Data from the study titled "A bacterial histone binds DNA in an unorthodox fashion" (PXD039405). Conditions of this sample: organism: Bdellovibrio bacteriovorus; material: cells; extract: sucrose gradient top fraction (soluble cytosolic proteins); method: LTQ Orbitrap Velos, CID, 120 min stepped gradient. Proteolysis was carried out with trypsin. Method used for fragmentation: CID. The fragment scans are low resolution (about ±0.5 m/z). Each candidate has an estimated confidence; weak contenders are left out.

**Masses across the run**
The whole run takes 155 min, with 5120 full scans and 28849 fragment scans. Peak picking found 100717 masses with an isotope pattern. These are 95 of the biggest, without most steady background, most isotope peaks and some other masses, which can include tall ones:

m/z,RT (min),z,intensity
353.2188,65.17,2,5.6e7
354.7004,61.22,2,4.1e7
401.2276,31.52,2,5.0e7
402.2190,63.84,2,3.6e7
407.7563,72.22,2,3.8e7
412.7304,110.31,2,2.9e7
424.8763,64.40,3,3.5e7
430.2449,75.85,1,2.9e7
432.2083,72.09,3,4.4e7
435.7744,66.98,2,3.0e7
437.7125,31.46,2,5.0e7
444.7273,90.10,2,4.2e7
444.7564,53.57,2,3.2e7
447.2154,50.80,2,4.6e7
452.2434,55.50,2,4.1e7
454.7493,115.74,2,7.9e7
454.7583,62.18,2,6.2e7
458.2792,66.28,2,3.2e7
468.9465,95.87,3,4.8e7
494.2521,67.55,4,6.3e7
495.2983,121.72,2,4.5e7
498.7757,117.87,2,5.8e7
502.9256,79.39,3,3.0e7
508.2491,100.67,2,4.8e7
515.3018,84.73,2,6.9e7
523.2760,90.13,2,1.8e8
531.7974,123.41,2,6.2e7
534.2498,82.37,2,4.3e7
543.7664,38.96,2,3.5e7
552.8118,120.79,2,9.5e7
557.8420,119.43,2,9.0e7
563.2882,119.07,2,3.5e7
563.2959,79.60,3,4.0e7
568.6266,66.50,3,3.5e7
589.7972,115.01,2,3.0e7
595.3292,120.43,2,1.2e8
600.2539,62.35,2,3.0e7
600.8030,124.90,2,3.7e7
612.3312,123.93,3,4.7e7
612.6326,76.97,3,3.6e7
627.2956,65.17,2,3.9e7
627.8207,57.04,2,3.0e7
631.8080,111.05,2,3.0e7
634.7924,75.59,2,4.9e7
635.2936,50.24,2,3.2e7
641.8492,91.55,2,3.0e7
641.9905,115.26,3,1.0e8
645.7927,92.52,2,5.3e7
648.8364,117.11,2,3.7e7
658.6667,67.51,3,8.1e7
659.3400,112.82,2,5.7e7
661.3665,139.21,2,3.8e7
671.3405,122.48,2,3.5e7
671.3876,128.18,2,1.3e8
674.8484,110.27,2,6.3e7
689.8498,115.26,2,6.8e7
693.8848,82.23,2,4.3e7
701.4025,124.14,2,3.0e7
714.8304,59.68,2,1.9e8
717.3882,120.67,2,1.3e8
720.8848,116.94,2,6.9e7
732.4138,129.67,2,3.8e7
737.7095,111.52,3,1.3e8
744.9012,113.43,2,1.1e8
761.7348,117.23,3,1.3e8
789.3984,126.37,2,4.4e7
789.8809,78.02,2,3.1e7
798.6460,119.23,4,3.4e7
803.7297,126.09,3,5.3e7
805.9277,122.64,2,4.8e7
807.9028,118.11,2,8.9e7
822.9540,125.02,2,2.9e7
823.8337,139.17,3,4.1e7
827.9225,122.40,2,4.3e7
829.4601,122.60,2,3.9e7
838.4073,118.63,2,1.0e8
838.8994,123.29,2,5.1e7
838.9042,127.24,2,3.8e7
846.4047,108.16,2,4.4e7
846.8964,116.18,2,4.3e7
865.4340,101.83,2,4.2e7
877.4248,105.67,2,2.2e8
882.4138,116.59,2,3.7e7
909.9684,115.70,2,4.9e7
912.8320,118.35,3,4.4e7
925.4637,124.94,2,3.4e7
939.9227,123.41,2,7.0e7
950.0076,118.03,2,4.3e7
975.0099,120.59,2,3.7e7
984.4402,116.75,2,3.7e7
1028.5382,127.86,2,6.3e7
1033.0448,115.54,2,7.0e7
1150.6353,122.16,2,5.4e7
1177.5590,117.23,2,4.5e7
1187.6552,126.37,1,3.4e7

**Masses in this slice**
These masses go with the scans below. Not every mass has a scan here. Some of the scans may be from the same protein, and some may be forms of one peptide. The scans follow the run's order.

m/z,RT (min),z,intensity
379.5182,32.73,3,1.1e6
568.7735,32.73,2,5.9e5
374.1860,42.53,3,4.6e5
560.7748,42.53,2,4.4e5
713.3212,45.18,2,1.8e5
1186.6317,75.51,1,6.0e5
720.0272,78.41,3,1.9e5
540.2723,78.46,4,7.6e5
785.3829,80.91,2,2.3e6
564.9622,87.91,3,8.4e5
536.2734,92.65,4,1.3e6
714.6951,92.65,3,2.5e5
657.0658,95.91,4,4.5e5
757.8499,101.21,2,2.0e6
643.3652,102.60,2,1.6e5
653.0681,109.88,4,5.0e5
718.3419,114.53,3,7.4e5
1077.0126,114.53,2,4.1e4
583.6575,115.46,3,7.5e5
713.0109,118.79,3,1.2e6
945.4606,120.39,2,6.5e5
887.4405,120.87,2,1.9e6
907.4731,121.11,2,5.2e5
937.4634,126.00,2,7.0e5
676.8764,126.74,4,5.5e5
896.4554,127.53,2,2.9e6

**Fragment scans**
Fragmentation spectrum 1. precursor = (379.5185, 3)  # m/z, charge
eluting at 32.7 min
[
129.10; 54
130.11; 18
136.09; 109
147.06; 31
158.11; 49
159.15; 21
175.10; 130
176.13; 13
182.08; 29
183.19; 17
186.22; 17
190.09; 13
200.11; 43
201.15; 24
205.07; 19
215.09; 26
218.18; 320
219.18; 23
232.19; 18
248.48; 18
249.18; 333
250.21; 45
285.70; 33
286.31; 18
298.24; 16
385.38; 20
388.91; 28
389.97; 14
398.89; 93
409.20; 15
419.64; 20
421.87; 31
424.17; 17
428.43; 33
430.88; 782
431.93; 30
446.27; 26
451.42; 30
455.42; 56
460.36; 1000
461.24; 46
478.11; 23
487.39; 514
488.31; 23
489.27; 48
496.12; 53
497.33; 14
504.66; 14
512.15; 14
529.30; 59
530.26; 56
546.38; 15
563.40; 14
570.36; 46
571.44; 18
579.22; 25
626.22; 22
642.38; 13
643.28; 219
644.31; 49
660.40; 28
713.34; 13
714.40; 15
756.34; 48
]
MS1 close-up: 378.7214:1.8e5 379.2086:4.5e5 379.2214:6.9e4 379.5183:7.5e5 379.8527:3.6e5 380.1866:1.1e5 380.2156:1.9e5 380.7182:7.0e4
Peak assignments: {"y1-H2O+": 129.10, "immonium Y": 136.09, "y1+": 147.06, "y2-H2O+": 200.11, "y2+": 218.18, "a2+": 249.18, "y8++": 430.88, "b8++": 460.36, "y9++": 487.39, "y5+": 489.27, "y6+": 626.22}
What it could be:
1. YLM[Oxidation]SHGVDAK	99%
From: Aconitate hydratase (acnA, Q6MIH9)

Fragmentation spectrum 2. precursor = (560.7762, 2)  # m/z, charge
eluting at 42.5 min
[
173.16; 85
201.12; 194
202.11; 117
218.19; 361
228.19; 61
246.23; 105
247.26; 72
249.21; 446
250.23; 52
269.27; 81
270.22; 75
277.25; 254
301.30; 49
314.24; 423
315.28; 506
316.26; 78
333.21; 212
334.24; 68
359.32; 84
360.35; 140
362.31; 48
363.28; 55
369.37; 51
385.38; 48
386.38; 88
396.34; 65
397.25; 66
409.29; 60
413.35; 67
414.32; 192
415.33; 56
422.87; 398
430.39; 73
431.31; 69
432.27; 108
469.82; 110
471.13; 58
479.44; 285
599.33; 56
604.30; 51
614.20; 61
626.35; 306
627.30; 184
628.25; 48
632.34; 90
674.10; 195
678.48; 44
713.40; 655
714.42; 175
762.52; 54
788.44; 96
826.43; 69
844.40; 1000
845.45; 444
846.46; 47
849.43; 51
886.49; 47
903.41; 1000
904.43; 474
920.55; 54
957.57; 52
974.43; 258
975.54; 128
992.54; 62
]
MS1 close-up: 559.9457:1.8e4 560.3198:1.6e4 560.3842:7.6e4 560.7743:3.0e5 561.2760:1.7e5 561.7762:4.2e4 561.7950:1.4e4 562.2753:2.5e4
Against scan 1, the neutral mass is about 16.00 Da lighter. Shared peaks include scan 1's y2+ and y6+. Moved by the same mass, divided by the ion's charge: that scan's y8++ to 422.87, y9++ to 479.44.
Peak assignments: {"y2-NH3+": 201.12, "y2+": 218.19, "a2+": 249.21, "b2+": 277.25, "y3+": 333.21, "y8++": 422.87, "y4+": 432.27, "y9++": 479.44, "a5+": 604.30, "b5-H2O+": 614.20, "y6+": 626.35, "b5+": 632.34, "y7+": 713.40, "y7+ iso1": 714.42, "b7+": 788.44, "y8-H2O+": 826.43, "y8+": 844.40, "y8+ iso1": 845.45, "b8+": 903.41, "b8+ iso1": 904.43, "y9+": 957.57, "b9+": 974.43, "b9+ iso1": 975.54}
What it could be:
1. YLMSHGVDAK	99%
From: Aconitate hydratase (acnA, Q6MIH9)

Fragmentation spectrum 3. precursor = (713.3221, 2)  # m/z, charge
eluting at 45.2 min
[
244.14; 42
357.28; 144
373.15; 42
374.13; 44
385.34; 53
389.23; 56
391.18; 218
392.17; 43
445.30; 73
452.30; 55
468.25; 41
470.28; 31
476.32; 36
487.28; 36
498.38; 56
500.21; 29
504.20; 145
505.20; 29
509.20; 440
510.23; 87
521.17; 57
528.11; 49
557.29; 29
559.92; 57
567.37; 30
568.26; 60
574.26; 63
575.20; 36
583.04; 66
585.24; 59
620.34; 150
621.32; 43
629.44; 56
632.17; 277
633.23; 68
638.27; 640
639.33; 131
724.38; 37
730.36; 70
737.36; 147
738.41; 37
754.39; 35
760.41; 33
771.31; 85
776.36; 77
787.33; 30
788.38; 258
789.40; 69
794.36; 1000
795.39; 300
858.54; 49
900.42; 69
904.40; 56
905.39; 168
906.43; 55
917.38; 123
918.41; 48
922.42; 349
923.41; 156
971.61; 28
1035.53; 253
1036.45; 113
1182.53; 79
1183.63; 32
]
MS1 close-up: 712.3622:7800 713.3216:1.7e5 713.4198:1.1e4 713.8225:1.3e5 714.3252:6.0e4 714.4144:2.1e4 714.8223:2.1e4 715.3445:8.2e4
Peak assignments: {"b2+": 244.14, "b3-H2O+": 373.15, "b3-NH3+": 374.13, "b3+": 391.18, "b3+ iso1": 392.17, "y4+": 452.30, "b4-NH3+": 487.28, "b4+": 504.20, "b4+ iso1": 505.20, "y5+": 509.20, "y5+ iso1": 510.23, "y6-H2O+": 620.34, "b5+": 632.17, "b5+ iso1": 633.23, "y6+": 638.27, "y6+ iso1": 639.33, "y7+": 737.36, "y7+ iso1": 738.41, "b7-NH3+": 771.31, "y8-H2O+": 776.36, "b7+": 788.38, "b7+ iso1": 789.40, "y8+": 794.36, "y8+ iso1": 795.39, "b8-NH3+": 900.42, "y9-H2O+": 904.40, "y9-NH3+": 905.39, "y9-NH3+ iso1": 906.43, "b8+": 917.38, "b8+ iso1": 918.41, "y9+": 922.42, "y9+ iso1": 923.41, "y10+": 1035.53, "y10+ iso1": 1036.45, "y11+": 1182.53, "y11+ iso1": 1183.63}
What it could be:
1. NEM[Oxidation]LQGVEGGM[Oxidation]TK	99%
From: Aconitate hydratase (acnA, Q6MIH9)

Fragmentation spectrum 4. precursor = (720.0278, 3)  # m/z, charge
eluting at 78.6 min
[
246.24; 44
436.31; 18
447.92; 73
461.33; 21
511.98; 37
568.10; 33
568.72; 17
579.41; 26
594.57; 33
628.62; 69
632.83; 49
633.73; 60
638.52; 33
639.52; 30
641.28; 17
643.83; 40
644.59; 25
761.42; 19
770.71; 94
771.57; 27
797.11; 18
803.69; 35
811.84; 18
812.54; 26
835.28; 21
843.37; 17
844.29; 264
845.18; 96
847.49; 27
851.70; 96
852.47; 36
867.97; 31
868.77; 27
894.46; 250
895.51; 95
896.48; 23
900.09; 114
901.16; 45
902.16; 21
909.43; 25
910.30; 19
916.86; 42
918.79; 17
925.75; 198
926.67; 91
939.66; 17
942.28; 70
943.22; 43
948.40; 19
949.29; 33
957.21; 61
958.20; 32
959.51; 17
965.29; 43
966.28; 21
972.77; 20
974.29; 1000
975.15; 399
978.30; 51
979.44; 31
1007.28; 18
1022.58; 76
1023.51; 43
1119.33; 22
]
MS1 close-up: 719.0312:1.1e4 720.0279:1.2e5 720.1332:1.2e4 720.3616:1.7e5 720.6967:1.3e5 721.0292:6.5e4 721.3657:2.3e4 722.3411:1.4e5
Peak assignments: {"y2+": 246.24, "y9++": 511.98, "y5-H2O+": 579.41, "y14++": 770.71, "y15++": 844.29, "y8+": 894.46, "y8+ iso1": 895.51, "y16++": 925.75, "b17++": 957.21, "y17++": 974.29}
What it could be:
1. NPPYFEGM[Oxidation]ALKPEAVHDVK	99%
From: Aconitate hydratase (acnA, Q6MIH9)

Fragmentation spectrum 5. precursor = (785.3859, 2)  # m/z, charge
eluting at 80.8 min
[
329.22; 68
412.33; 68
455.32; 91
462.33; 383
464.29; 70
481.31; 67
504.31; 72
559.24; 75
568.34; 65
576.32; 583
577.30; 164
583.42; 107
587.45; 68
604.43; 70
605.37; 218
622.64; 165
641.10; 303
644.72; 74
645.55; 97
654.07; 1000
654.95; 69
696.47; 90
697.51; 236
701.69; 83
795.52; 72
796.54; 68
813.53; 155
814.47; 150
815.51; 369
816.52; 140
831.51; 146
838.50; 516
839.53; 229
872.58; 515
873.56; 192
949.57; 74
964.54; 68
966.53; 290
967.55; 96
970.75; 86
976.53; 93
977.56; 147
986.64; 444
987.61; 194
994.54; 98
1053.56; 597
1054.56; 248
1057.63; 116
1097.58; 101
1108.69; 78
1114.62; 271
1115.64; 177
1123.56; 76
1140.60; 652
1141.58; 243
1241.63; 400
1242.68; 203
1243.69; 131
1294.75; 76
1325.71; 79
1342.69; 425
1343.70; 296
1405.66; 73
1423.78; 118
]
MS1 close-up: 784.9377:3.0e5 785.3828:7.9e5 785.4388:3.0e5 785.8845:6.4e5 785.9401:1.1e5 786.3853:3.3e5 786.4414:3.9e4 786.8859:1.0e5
Peak assignments: {"b3+": 329.22, "b4-H2O+": 412.33, "y3+": 462.33, "y4-NH3+": 559.24, "y4+": 576.32, "y4+ iso1": 577.30, "b6-NH3+": 587.45, "b6+": 604.43, "b8-H2O+": 813.53, "b8+": 831.51, "y6+": 838.50, "y6+ iso1": 839.53, "y7-NH3+": 949.57, "y7+": 966.53, "y7+ iso1": 967.55, "b9-H2O+": 976.53, "b9-NH3+": 977.56, "b9+": 994.54, "y8+": 1053.56, "y8+ iso1": 1054.56, "b10+": 1108.69, "y9-NH3+": 1123.56, "y9+": 1140.60, "y9+ iso1": 1141.58, "y10+": 1241.63, "y10+ iso1": 1242.68, "b11+": 1294.75, "y11-NH3+": 1325.71, "y11+": 1342.69, "y11+ iso1": 1343.70, "b12-H2O+": 1405.66, "b12+": 1423.78}
What it could be:
1. INTTSSQVYNWEK	99%
From: Aconitate hydratase (acnA, Q6MIH9)

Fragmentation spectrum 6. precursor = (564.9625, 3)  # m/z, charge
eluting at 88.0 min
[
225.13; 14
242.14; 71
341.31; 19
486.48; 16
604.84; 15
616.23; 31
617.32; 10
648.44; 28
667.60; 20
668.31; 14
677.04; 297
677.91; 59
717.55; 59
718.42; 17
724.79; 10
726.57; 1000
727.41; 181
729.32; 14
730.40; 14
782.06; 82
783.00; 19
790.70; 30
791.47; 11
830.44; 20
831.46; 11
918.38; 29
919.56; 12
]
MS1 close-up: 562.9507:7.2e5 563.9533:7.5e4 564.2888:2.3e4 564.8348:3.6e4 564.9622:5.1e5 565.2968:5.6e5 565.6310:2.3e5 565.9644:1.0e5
Peak assignments: {"b2+": 242.14, "y5+": 616.23, "y5+ iso1": 617.32, "y11++": 648.44, "y12++": 677.04, "y13-H2O++": 717.55, "y13++": 726.57, "y14++": 790.70, "y7+": 830.44, "y7+ iso1": 831.46}
What it could be:
1. LQVGSQSYTIFNAHK	99%
From: Aconitate hydratase (acnA, Q6MIH9)

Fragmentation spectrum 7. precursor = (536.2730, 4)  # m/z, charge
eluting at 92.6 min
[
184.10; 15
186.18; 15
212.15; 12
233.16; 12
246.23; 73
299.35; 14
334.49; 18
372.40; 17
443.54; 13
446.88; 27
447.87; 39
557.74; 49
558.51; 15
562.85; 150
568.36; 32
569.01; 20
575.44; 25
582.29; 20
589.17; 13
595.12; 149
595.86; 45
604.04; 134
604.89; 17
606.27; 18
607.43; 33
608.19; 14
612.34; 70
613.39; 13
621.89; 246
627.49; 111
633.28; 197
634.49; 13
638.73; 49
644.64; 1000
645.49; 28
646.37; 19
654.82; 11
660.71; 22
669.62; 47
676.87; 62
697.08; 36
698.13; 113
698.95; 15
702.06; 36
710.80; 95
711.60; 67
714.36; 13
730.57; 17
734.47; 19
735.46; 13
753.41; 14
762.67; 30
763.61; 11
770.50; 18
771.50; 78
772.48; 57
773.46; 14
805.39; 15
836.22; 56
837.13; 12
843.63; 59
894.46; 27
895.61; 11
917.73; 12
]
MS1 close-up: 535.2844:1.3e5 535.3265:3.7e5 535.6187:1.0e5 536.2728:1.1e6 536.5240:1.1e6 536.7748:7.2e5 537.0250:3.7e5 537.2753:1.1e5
Against scan 4, the neutral mass is about 16.00 Da lighter. Recurring here: scan 4's y2+ and y8+. Moved by the same mass, divided by the ion's charge: that scan's y14++ to 762.67, y15++ to 836.22.
Peak assignments: {"y2+": 246.23, "y8++": 447.87, "y10++": 568.36, "y11-H2O++ or b16+++": 595.12, "y11++": 604.04, "b17+++": 633.28, "y17+++": 644.64, "y12++": 669.62, "y18+++": 676.87, "y13++": 698.13, "y14++": 762.67, "y15++": 836.22, "y8+": 894.46, "y8+ iso1": 895.61}
What it could be:
1. NPPYFEGMALKPEAVHDVK	99%
From: Aconitate hydratase (acnA, Q6MIH9)

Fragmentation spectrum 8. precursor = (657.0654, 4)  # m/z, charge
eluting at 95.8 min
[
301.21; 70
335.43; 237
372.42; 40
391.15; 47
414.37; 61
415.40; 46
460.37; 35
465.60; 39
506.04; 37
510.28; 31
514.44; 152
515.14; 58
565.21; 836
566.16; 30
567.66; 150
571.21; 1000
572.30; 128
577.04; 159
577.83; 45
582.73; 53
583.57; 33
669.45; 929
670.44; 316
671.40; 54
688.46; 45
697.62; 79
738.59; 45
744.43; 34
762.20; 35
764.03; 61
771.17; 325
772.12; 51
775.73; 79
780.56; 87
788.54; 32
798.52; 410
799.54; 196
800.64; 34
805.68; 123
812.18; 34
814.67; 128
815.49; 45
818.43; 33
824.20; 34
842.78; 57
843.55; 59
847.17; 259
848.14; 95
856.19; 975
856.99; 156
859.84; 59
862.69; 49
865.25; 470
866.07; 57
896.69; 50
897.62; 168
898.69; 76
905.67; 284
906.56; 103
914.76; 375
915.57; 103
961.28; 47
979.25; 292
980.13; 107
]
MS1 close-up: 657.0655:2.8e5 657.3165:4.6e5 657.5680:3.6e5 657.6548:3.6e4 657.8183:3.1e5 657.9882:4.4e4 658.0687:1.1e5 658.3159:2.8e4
Peak assignments: {"y7++": 335.43, "y4+": 372.42, "b12+++": 514.44, "y16+++": 571.21, "b14+++": 577.04, "y7+": 669.45, "y7+ iso1": 670.44, "b11++": 697.62, "b12++": 771.17, "y8-H2O+": 780.56, "y8+": 798.52, "b13-H2O++": 805.68, "b13++": 814.67, "y16-H2O++": 847.17, "y16++": 856.19, "b14++": 865.25, "y9+": 897.62, "y9+ iso1": 898.69, "b15-H2O++": 905.67, "b15++": 914.76, "b16++": 979.25}
What it could be:
1. HYHFNDTLHLDM[Oxidation]STVEPSLAGPK	99%
From: Aconitate hydratase (acnA, Q6MIH9)

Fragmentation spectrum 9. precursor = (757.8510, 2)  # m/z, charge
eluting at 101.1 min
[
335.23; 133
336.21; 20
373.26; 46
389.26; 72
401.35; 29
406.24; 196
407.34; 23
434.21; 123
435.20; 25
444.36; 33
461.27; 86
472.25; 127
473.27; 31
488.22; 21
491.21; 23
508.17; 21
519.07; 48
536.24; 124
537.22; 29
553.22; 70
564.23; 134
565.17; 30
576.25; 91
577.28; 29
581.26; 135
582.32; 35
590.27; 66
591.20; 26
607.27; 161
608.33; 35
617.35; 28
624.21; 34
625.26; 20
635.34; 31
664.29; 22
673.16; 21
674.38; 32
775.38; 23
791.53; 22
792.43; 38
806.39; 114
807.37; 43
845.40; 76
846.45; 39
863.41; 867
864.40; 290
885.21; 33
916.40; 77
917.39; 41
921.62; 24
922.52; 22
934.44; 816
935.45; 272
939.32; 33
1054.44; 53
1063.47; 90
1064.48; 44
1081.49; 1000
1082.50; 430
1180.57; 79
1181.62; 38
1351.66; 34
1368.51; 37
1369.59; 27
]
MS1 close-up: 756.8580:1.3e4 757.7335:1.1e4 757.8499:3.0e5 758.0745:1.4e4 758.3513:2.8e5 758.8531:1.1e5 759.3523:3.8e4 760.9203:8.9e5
Peak assignments: {"b3+": 335.23, "a4+": 406.24, "b4+": 434.21, "b4+ iso1": 435.20, "y3+": 461.27, "a5+": 553.22, "b5-NH3+": 564.23, "b5-NH3+ iso1": 565.17, "y4+": 576.25, "y4+ iso1": 577.28, "b5+": 581.26, "b5+ iso1": 582.32, "b6-NH3+": 635.34, "b8-H2O+": 792.43, "y6+": 806.39, "y6+ iso1": 807.37, "y7-H2O+": 845.40, "y7+": 863.41, "y7+ iso1": 864.40, "y8-H2O+": 916.40, "y8+": 934.44, "y8+ iso1": 935.45, "b9+": 939.32, "b10+": 1054.44, "y9-H2O+": 1063.47, "y9+": 1081.49, "y9+ iso1": 1082.50, "y10+": 1180.57, "y10+ iso1": 1181.62, "b12+": 1368.51, "b12+ iso1": 1369.59}
What it could be:
1. YGNVFAGTEDWQK	99%
From: Aconitate hydratase (acnA, Q6MIH9)

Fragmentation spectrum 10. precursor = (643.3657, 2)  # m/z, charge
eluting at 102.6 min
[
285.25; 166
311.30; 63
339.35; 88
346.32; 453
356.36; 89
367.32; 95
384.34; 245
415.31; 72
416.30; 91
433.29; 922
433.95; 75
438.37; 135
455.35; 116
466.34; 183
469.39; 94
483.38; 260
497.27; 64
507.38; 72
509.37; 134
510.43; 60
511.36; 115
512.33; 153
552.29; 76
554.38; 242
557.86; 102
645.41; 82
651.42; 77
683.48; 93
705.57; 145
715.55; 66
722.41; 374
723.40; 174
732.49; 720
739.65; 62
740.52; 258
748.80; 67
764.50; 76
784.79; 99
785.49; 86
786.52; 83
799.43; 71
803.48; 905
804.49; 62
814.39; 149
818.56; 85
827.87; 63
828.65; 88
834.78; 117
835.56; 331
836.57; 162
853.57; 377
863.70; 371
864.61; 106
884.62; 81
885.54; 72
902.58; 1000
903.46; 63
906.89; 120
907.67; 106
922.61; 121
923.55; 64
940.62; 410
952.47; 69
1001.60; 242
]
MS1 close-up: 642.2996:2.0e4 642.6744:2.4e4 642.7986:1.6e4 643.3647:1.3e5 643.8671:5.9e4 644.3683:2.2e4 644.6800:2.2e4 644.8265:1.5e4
Peak assignments: {"b3+": 285.25, "y3+": 346.32, "a4+": 356.36, "b4+": 384.34, "y4-H2O+": 415.31, "y4-NH3+": 416.30, "y4+": 433.29, "a5+": 455.35, "b5-NH3+": 466.34, "b5+": 483.38, "b6+": 554.38, "y11++": 557.86, "y6+": 645.41, "y7-NH3+": 715.55, "b8-H2O+": 722.41, "b8-H2O+ iso1": 723.40, "y7+": 732.49, "b8+": 740.52, "y8-H2O+": 785.49, "y8+": 803.48, "y8+ iso1": 804.49, "b9-H2O+": 835.56, "b9+": 853.57, "y9+": 902.58, "y9+ iso1": 903.46, "b10-H2O+": 922.61, "b10+": 940.62, "y10+": 1001.60}
What it could be:
1. GNLVVASVLSGNR	99%
From: Aconitate hydratase (acnA, Q6MIH9)

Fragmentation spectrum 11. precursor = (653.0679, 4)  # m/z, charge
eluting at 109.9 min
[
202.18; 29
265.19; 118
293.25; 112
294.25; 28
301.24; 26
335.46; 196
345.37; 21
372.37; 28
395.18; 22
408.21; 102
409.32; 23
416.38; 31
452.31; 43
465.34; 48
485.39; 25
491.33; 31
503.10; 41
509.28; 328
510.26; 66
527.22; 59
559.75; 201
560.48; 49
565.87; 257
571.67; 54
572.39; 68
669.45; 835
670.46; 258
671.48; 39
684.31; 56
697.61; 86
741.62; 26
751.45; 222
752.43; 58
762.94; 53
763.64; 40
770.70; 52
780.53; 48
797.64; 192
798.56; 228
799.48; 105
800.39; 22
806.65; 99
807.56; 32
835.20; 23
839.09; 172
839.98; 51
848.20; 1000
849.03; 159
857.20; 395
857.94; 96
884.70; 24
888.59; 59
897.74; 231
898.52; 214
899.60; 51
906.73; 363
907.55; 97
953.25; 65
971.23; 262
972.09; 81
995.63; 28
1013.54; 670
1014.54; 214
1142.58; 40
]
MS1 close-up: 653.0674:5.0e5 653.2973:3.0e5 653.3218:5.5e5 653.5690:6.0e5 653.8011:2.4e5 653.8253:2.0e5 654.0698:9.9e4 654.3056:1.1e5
Against scan 8, the neutral mass is about 15.99 Da lighter. The peaks in common include scan 8's b11++, y4+, y7+, y7++ and y8+. Shifted by that mass, divided by the ion's charge: that scan's b12++ to 762.94, b12+++ to 509.28, b13++ to 806.65, b14++ to 857.20, b15++ to 906.73.
Peak assignments: {"b4++": 293.25, "y7++": 335.46, "y4+": 372.37, "y5+": 485.39, "b12+++": 509.28, "y16+++ or b14-H2O+++": 565.87, "y6+": 572.39, "y7+": 669.45, "y7+ iso1": 670.46, "b11++": 697.61, "b12++": 762.94, "y8-H2O+": 780.53, "b13-H2O++": 797.64, "y8+": 798.56, "y8+ iso1": 799.48, "b13++": 806.65, "y16-H2O++": 839.09, "y16++": 848.20, "b14++": 857.20, "y9+ or b15-H2O++": 897.74, "b15++": 906.73, "b16++": 971.23}
What it could be:
1. HYHFNDTLHLDMSTVEPSLAGPK	99%
From: Aconitate hydratase (acnA, Q6MIH9)

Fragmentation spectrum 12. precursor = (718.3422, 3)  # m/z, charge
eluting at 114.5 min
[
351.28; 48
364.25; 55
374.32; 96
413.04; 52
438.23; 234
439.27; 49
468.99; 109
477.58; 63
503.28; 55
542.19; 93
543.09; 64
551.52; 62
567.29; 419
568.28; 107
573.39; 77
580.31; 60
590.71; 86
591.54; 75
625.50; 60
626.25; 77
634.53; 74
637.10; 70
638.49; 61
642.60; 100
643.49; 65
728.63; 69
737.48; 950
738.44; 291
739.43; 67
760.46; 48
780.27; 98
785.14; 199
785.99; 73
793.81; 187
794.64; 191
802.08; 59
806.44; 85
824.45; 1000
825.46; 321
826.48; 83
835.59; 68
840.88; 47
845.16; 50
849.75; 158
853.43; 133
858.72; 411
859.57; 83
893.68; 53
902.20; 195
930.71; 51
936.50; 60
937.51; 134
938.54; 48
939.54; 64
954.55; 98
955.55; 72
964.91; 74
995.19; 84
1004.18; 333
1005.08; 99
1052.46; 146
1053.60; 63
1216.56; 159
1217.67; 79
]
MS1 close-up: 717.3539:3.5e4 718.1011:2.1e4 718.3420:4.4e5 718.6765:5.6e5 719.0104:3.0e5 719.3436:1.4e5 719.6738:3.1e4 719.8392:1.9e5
Peak assignments: {"y3+": 351.28, "y4+": 438.23, "y4+ iso1": 439.27, "b10++": 551.52, "y5+": 567.29, "y5+ iso1": 568.28, "b5+": 580.31, "y7+ or b14++": 737.48, "b15-H2O++": 785.14, "b15++": 793.81, "y8-H2O+": 806.44, "y8+": 824.45, "y8+ iso1": 825.46, "y16++": 845.16, "b8+": 853.43, "b16++": 858.72, "b17++": 902.20, "b18++": 930.71, "b9-H2O+": 936.50, "y9+": 937.51, "y9+ iso1": 938.54, "b9+": 954.55, "b9+ iso1": 955.55, "b19-H2O++": 995.19, "b19++": 1004.18, "y10+": 1052.46, "y10+ iso1": 1053.60, "b11+": 1216.56, "b11+ iso1": 1217.67}
What it could be:
1. TLHLDGSETFDISGIESGM[Oxidation]K	99%
From: Aconitate hydratase (acnA, Q6MIH9)

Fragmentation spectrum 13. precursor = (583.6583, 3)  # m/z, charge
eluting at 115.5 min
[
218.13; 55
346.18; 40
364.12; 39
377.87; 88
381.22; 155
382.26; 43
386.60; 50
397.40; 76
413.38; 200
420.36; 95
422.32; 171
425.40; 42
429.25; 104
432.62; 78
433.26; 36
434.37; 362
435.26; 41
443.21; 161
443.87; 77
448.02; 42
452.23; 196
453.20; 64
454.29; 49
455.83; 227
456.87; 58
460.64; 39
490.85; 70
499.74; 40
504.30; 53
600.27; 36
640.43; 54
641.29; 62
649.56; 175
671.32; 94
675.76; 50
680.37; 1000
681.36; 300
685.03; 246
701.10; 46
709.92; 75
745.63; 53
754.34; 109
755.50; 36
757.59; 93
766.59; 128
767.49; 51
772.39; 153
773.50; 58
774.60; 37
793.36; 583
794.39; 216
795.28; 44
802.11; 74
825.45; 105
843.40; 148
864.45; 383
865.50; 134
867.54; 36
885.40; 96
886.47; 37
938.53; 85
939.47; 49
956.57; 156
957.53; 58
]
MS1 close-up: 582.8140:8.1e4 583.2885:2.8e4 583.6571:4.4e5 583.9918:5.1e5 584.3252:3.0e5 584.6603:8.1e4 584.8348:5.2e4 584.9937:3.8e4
Peak assignments: {"y2+": 218.13, "b8-H2O++": 377.87, "y3+": 381.22, "y3+ iso1": 382.26, "b9-H2O++ or y4-H2O+": 434.37, "b9++": 443.21, "y4+": 452.23, "y4+ iso1": 453.20, "b6+": 600.27, "b13++": 649.56, "b7+": 671.32, "y6+": 680.37, "y6+ iso1": 681.36, "b14++": 685.03, "b8-H2O+": 754.34, "b8-H2O+ iso1": 755.50, "b15-H2O++": 757.59, "b15++": 766.59, "b8+": 772.39, "b8+ iso1": 773.50, "y7+": 793.36, "y7+ iso1": 794.39, "y8+": 864.45, "y8+ iso1": 865.50, "b9+": 885.40, "b9+ iso1": 886.47, "b10-H2O+": 938.53, "b10+": 956.57, "b10+ iso1": 957.53}
What it could be:
1. LSGRDAATIALVEAYAK	99%
From: Aconitate hydratase (acnA, Q6MIH9)

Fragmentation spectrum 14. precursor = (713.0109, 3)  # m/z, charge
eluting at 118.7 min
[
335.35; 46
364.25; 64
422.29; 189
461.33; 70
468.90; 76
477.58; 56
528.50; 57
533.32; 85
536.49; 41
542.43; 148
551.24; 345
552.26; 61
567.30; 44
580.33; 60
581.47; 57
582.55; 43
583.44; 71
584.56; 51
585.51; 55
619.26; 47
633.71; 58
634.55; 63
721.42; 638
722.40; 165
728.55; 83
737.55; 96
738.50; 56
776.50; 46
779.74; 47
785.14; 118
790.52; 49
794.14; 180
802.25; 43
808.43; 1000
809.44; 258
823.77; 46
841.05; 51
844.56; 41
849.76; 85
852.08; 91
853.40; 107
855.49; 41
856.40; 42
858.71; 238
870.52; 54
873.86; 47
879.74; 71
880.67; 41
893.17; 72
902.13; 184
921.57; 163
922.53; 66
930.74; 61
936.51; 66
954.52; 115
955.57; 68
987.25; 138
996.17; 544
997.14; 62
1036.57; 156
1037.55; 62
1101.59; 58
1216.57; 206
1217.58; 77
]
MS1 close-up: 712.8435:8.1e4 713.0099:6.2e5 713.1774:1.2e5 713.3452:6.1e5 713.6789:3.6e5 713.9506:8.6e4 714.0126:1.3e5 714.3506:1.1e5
Relative to scan 12, the neutral mass is about 15.99 Da lighter. Shared peaks include that scan's b5+, b8+, b9+, b11+, b15++, b16++ and b17++. Shifted by that mass, divided by the ion's charge: scan 12's b19++ to 996.17, y3+ to 335.35, y4+ to 422.29, y5+ to 551.24, y8+ to 808.43.
Peak assignments: {"y3+": 335.35, "y4+": 422.29, "y9++": 461.33, "y5-H2O+": 533.32, "b10-H2O++": 542.43, "y5+": 551.24, "y5+ iso1": 552.26, "b5+": 580.33, "y7+": 721.42, "y7+ iso1": 722.40, "b14-H2O++": 728.55, "b14++": 737.55, "b15-H2O++": 785.14, "y8-H2O+": 790.52, "b15++": 794.14, "y8+": 808.43, "y8+ iso1": 809.44, "b16-H2O++": 849.76, "b8+": 853.40, "b16++": 858.71, "b17++": 902.13, "y9+": 921.57, "y9+ iso1": 922.53, "b9-H2O+": 936.51, "b9+": 954.52, "b9+ iso1": 955.57, "b19-H2O++": 987.25, "b19++": 996.17, "y10+": 1036.57, "y10+ iso1": 1037.55, "b10+": 1101.59, "b11+": 1216.57, "b11+ iso1": 1217.58}
What it could be:
1. TLHLDGSETFDISGIESGMK	99%
From: Aconitate hydratase (acnA, Q6MIH9)

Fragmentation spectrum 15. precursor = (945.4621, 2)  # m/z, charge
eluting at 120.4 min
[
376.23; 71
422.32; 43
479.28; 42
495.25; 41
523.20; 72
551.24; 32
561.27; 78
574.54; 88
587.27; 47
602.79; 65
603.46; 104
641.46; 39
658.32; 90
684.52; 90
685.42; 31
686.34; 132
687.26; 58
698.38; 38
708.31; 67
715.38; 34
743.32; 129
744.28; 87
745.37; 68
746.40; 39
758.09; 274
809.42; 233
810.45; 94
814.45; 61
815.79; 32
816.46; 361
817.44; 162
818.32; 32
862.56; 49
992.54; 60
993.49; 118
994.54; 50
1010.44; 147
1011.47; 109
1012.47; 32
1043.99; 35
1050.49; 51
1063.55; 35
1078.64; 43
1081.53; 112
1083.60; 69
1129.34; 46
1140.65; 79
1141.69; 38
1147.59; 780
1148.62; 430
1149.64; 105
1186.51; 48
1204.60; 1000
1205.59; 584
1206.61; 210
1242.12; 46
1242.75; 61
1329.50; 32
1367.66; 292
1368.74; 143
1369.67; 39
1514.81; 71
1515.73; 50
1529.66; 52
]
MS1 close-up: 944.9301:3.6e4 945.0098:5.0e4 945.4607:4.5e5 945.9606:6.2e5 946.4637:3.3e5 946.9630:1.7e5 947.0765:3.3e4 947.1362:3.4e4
Peak assignments: {"b3+": 376.23, "a4+": 495.25, "b4+": 523.20, "y5+": 561.27, "y11++": 574.54, "y12++": 602.79, "a5+": 658.32, "y13++": 684.52, "b5+": 686.34, "b5+ iso1": 687.26, "y6+": 708.31, "a6+": 715.38, "b6+": 743.32, "y14++": 758.09, "y7+": 809.42, "y7+ iso1": 810.45, "b9-H2O+": 992.54, "y9+": 993.49, "y9+ iso1": 994.54, "b9+": 1010.44, "b9+ iso1": 1011.47, "y10+": 1050.49, "b10-H2O+": 1063.55, "b10+": 1081.53, "y11+": 1147.59, "y11+ iso1": 1148.62, "y12-H2O+": 1186.51, "y12+": 1204.60, "y12+ iso1": 1205.59, "b12+": 1329.50, "y13+": 1367.66, "y13+ iso1": 1368.74, "y14+": 1514.81, "y14+ iso1": 1515.73, "b14+": 1529.66}
What it could be:
1. FVEFYGPGLATM[Oxidation]SLADR	99%
From: Aconitate hydratase (acnA, Q6MIH9)

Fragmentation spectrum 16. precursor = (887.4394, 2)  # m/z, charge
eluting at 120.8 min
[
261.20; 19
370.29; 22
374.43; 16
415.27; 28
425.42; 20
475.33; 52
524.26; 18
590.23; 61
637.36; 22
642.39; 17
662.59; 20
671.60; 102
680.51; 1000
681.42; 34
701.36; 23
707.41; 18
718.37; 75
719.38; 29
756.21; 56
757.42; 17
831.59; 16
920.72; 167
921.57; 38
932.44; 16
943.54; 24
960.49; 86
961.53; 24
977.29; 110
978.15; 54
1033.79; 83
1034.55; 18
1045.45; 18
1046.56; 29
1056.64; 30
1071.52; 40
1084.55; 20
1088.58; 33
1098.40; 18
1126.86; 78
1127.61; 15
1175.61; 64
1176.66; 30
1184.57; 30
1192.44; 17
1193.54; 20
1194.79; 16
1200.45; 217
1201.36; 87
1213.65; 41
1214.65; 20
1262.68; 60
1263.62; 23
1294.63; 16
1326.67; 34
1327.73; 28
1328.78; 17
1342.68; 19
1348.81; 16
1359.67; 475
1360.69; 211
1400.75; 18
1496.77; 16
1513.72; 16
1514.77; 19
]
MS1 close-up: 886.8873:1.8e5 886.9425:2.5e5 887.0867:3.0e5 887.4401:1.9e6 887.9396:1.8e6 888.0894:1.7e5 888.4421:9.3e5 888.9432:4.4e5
Peak assignments: {"y2+": 261.20, "b3+": 415.27, "y4+": 475.33, "y5+": 590.23, "y12-H2O++": 671.60, "y12++": 680.51, "y6-NH3+": 701.36, "y6+": 718.37, "y6+ iso1": 719.38, "y8+": 960.49, "y8+ iso1": 961.53, "b9+": 1056.64, "y9-NH3+": 1071.52, "y9+": 1088.58, "y10+": 1175.61, "y10+ iso1": 1176.66, "b10+": 1184.57, "y11+": 1262.68, "y11+ iso1": 1263.62, "y12+": 1359.67, "y12+ iso1": 1360.69, "b13+": 1513.72}
What it could be:
1. DIWPSSQEIQDTINK	99%
From: Aconitate hydratase (acnA, Q6MIH9)

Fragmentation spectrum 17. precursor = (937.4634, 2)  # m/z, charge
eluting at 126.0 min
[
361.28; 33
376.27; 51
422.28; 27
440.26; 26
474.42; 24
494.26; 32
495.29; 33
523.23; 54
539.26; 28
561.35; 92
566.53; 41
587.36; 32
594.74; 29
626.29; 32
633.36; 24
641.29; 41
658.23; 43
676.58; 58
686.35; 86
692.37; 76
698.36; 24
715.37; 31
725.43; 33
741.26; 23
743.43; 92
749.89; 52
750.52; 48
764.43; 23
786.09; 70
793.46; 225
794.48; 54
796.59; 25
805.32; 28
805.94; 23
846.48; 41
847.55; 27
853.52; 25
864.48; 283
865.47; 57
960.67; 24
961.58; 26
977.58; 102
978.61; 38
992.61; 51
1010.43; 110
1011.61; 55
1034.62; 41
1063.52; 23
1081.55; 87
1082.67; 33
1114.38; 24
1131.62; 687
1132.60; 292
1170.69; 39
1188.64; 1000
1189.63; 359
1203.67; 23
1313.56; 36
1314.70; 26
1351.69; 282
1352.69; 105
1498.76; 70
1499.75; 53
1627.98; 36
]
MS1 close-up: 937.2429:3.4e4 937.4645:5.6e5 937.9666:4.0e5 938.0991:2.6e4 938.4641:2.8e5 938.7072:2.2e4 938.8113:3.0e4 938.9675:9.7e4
Against scan 15, the neutral mass is about 16.00 Da lighter. Shared peaks include scan 15's b3+, b4+, b5+, b6+, b9+, b10+ and y5+. Moved by the same mass: that scan's b12+ to 1313.56, y6+ to 692.37, y7+ to 793.46, y9+ to 977.58, y10+ to 1034.62.
Peak assignments: {"y3+": 361.28, "b3+": 376.27, "y4+": 474.42, "a4+": 495.29, "b4+": 523.23, "y5+": 561.35, "b5+": 686.35, "y6+": 692.37, "a6+": 715.37, "b6-H2O+": 725.43, "b6+": 743.43, "y14++": 749.89, "y7+": 793.46, "y7+ iso1": 794.48, "y8-H2O+": 846.48, "y8-H2O+ iso1": 847.55, "y8+": 864.48, "y8+ iso1": 865.47, "y9+": 977.58, "y9+ iso1": 978.61, "b9-H2O+": 992.61, "b9+": 1010.43, "b9+ iso1": 1011.61, "y10+": 1034.62, "b10-H2O+": 1063.52, "b10+": 1081.55, "b10+ iso1": 1082.67, "y11+": 1131.62, "y11+ iso1": 1132.60, "y12-H2O+": 1170.69, "y12+": 1188.64, "y12+ iso1": 1189.63, "b12+": 1313.56, "b12+ iso1": 1314.70, "y13+": 1351.69, "y13+ iso1": 1352.69, "y14+": 1498.76, "y14+ iso1": 1499.75}
What it could be:
1. FVEFYGPGLATMSLADR	99%
From: Aconitate hydratase (acnA, Q6MIH9)

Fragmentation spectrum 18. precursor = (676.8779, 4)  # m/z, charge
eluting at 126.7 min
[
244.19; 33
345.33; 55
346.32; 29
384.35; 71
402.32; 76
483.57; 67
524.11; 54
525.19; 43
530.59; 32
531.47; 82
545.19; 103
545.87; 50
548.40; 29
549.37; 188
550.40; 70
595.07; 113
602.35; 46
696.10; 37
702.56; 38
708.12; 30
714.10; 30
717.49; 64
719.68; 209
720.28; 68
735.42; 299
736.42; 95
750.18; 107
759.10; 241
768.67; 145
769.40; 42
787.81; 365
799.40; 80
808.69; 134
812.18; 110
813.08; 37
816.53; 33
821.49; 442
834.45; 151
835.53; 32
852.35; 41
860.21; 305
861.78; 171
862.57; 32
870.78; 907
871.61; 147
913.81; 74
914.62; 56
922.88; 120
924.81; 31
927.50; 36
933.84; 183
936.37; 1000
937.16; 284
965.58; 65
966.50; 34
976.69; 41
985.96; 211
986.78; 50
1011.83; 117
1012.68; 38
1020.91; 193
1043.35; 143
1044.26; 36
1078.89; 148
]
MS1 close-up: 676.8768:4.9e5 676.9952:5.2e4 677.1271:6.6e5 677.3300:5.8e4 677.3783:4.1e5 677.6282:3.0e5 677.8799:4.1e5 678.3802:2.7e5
Peak assignments: {"y2+": 244.19, "y3+": 345.33, "y4-H2O+": 384.35, "y4+": 402.32, "y5-H2O+": 531.47, "b5-H2O+": 548.40, "y5+": 549.37, "y5+ iso1": 550.40, "b11++": 595.07, "y6-H2O+": 602.35, "y13++": 702.56, "y7-H2O+": 717.49, "b20+++": 719.68, "y7+": 735.42, "y7+ iso1": 736.42, "y14++": 759.10, "b14-H2O++ or b21+++": 768.67, "b22+++": 787.81, "y15++": 808.69, "b15-H2O++": 812.18, "y8+": 834.45, "y8+ iso1": 835.53, "b8+ or b16-H2O++": 861.78, "b16++": 870.78, "y17++": 922.88, "b17++": 936.37, "y9+": 965.58, "y9+ iso1": 966.50, "b18++": 985.96, "y19++": 1020.91, "b19++": 1043.35, "b20++": 1078.89}
What it could be:
1. KINPLVPVDLVIDHSVMVDAFGTPK	99%
From: Aconitate hydratase (acnA, Q6MIH9)

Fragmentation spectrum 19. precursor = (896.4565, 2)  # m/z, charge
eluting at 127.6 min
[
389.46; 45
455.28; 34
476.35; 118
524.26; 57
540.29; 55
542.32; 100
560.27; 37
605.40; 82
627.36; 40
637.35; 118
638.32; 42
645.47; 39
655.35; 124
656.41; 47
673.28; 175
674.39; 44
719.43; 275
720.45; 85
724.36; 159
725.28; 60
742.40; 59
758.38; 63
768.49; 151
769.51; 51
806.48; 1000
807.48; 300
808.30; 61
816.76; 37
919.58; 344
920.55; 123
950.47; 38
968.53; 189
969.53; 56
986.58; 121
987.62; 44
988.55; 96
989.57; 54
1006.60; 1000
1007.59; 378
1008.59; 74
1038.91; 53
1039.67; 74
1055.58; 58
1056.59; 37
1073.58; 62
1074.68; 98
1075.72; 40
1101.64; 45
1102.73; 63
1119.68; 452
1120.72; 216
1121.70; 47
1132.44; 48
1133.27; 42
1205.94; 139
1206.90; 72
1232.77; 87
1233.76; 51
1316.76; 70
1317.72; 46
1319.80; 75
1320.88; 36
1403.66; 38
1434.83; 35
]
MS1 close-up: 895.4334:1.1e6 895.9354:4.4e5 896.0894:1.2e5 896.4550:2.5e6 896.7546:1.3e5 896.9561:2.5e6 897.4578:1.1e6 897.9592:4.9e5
Peak assignments: {"y3+": 389.46, "b4-H2O+": 455.28, "y4+": 476.35, "b5-H2O+": 542.32, "b5+": 560.27, "y5+": 605.40, "a6+": 645.47, "b6-H2O+": 655.35, "b6-H2O+ iso1": 656.41, "b6+": 673.28, "b6+ iso1": 674.39, "y6+": 719.43, "y6+ iso1": 720.45, "a7+": 758.38, "b7-H2O+": 768.49, "b7-H2O+ iso1": 769.51, "y7+": 806.48, "y7+ iso1": 807.48, "y8+": 919.58, "y8+ iso1": 920.55, "b9-H2O+": 968.53, "b9-H2O+ iso1": 969.53, "b9+": 986.58, "b9+ iso1": 987.62, "y9-H2O+": 988.55, "y9+": 1006.60, "y9+ iso1": 1007.59, "b10-H2O+": 1055.58, "b10-H2O+ iso1": 1056.59, "b10+": 1073.58, "y10-H2O+": 1101.64, "y10-NH3+": 1102.73, "y10+": 1119.68, "y10+ iso1": 1120.72, "y11+": 1232.77, "y11+ iso1": 1233.76, "b12+": 1316.76, "b12+ iso1": 1317.72, "y12+": 1319.80, "y12+ iso1": 1320.88, "b13+": 1403.66, "y13+": 1434.83}
What it could be:
1. EDIDSLLSLSNESLTR	99%
From: Aconitate hydratase (acnA, Q6MIH9)

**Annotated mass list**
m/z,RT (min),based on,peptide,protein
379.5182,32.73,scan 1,YLM[Oxidation]SHGVDAK,acnA
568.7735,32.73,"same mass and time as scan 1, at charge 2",YLM[Oxidation]SHGVDAK,acnA
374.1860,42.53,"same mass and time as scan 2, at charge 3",YLMSHGVDAK,acnA
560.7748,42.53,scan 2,YLMSHGVDAK,acnA
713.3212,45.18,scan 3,NEM[Oxidation]LQGVEGGM[Oxidation]TK,acnA
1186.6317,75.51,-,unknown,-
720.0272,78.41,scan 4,NPPYFEGM[Oxidation]ALKPEAVHDVK,acnA
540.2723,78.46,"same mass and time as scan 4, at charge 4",NPPYFEGM[Oxidation]ALKPEAVHDVK,acnA
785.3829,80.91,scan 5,INTTSSQVYNWEK,acnA
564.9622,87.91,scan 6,LQVGSQSYTIFNAHK,acnA
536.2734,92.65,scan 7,NPPYFEGMALKPEAVHDVK,acnA
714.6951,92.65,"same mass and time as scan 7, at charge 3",NPPYFEGMALKPEAVHDVK,acnA
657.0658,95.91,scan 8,HYHFNDTLHLDM[Oxidation]STVEPSLAGPK,acnA
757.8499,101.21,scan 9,YGNVFAGTEDWQK,acnA
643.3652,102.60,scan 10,GNLVVASVLSGNR,acnA
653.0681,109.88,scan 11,HYHFNDTLHLDMSTVEPSLAGPK,acnA
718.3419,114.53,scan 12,TLHLDGSETFDISGIESGM[Oxidation]K,acnA
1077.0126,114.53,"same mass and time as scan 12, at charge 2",TLHLDGSETFDISGIESGM[Oxidation]K,acnA
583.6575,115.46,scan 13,LSGRDAATIALVEAYAK,acnA
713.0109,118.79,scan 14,TLHLDGSETFDISGIESGMK,acnA
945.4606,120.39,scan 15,FVEFYGPGLATM[Oxidation]SLADR,acnA
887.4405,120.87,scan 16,DIWPSSQEIQDTINK,acnA
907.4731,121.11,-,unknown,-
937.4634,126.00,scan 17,FVEFYGPGLATMSLADR,acnA
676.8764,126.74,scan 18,KINPLVPVDLVIDHSVMVDAFGTPK,acnA
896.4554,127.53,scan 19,EDIDSLLSLSNESLTR,acnA

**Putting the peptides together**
- Scans 1, 2, 3, 4, 5, 6, 7, 8, 9, 10, 11, 12, 13, 14, 15, 16, 17, 18 and 19: 14 peptides of Aconitate hydratase (acnA, Q6MIH9). These scans cover residues 15-29, 61-76, 115-139, 283-299, 328-344, 357-379, 525-537, 589-603, 614-639, 645-663, 695-704, 731-743 and 827-846 of its 894 residues.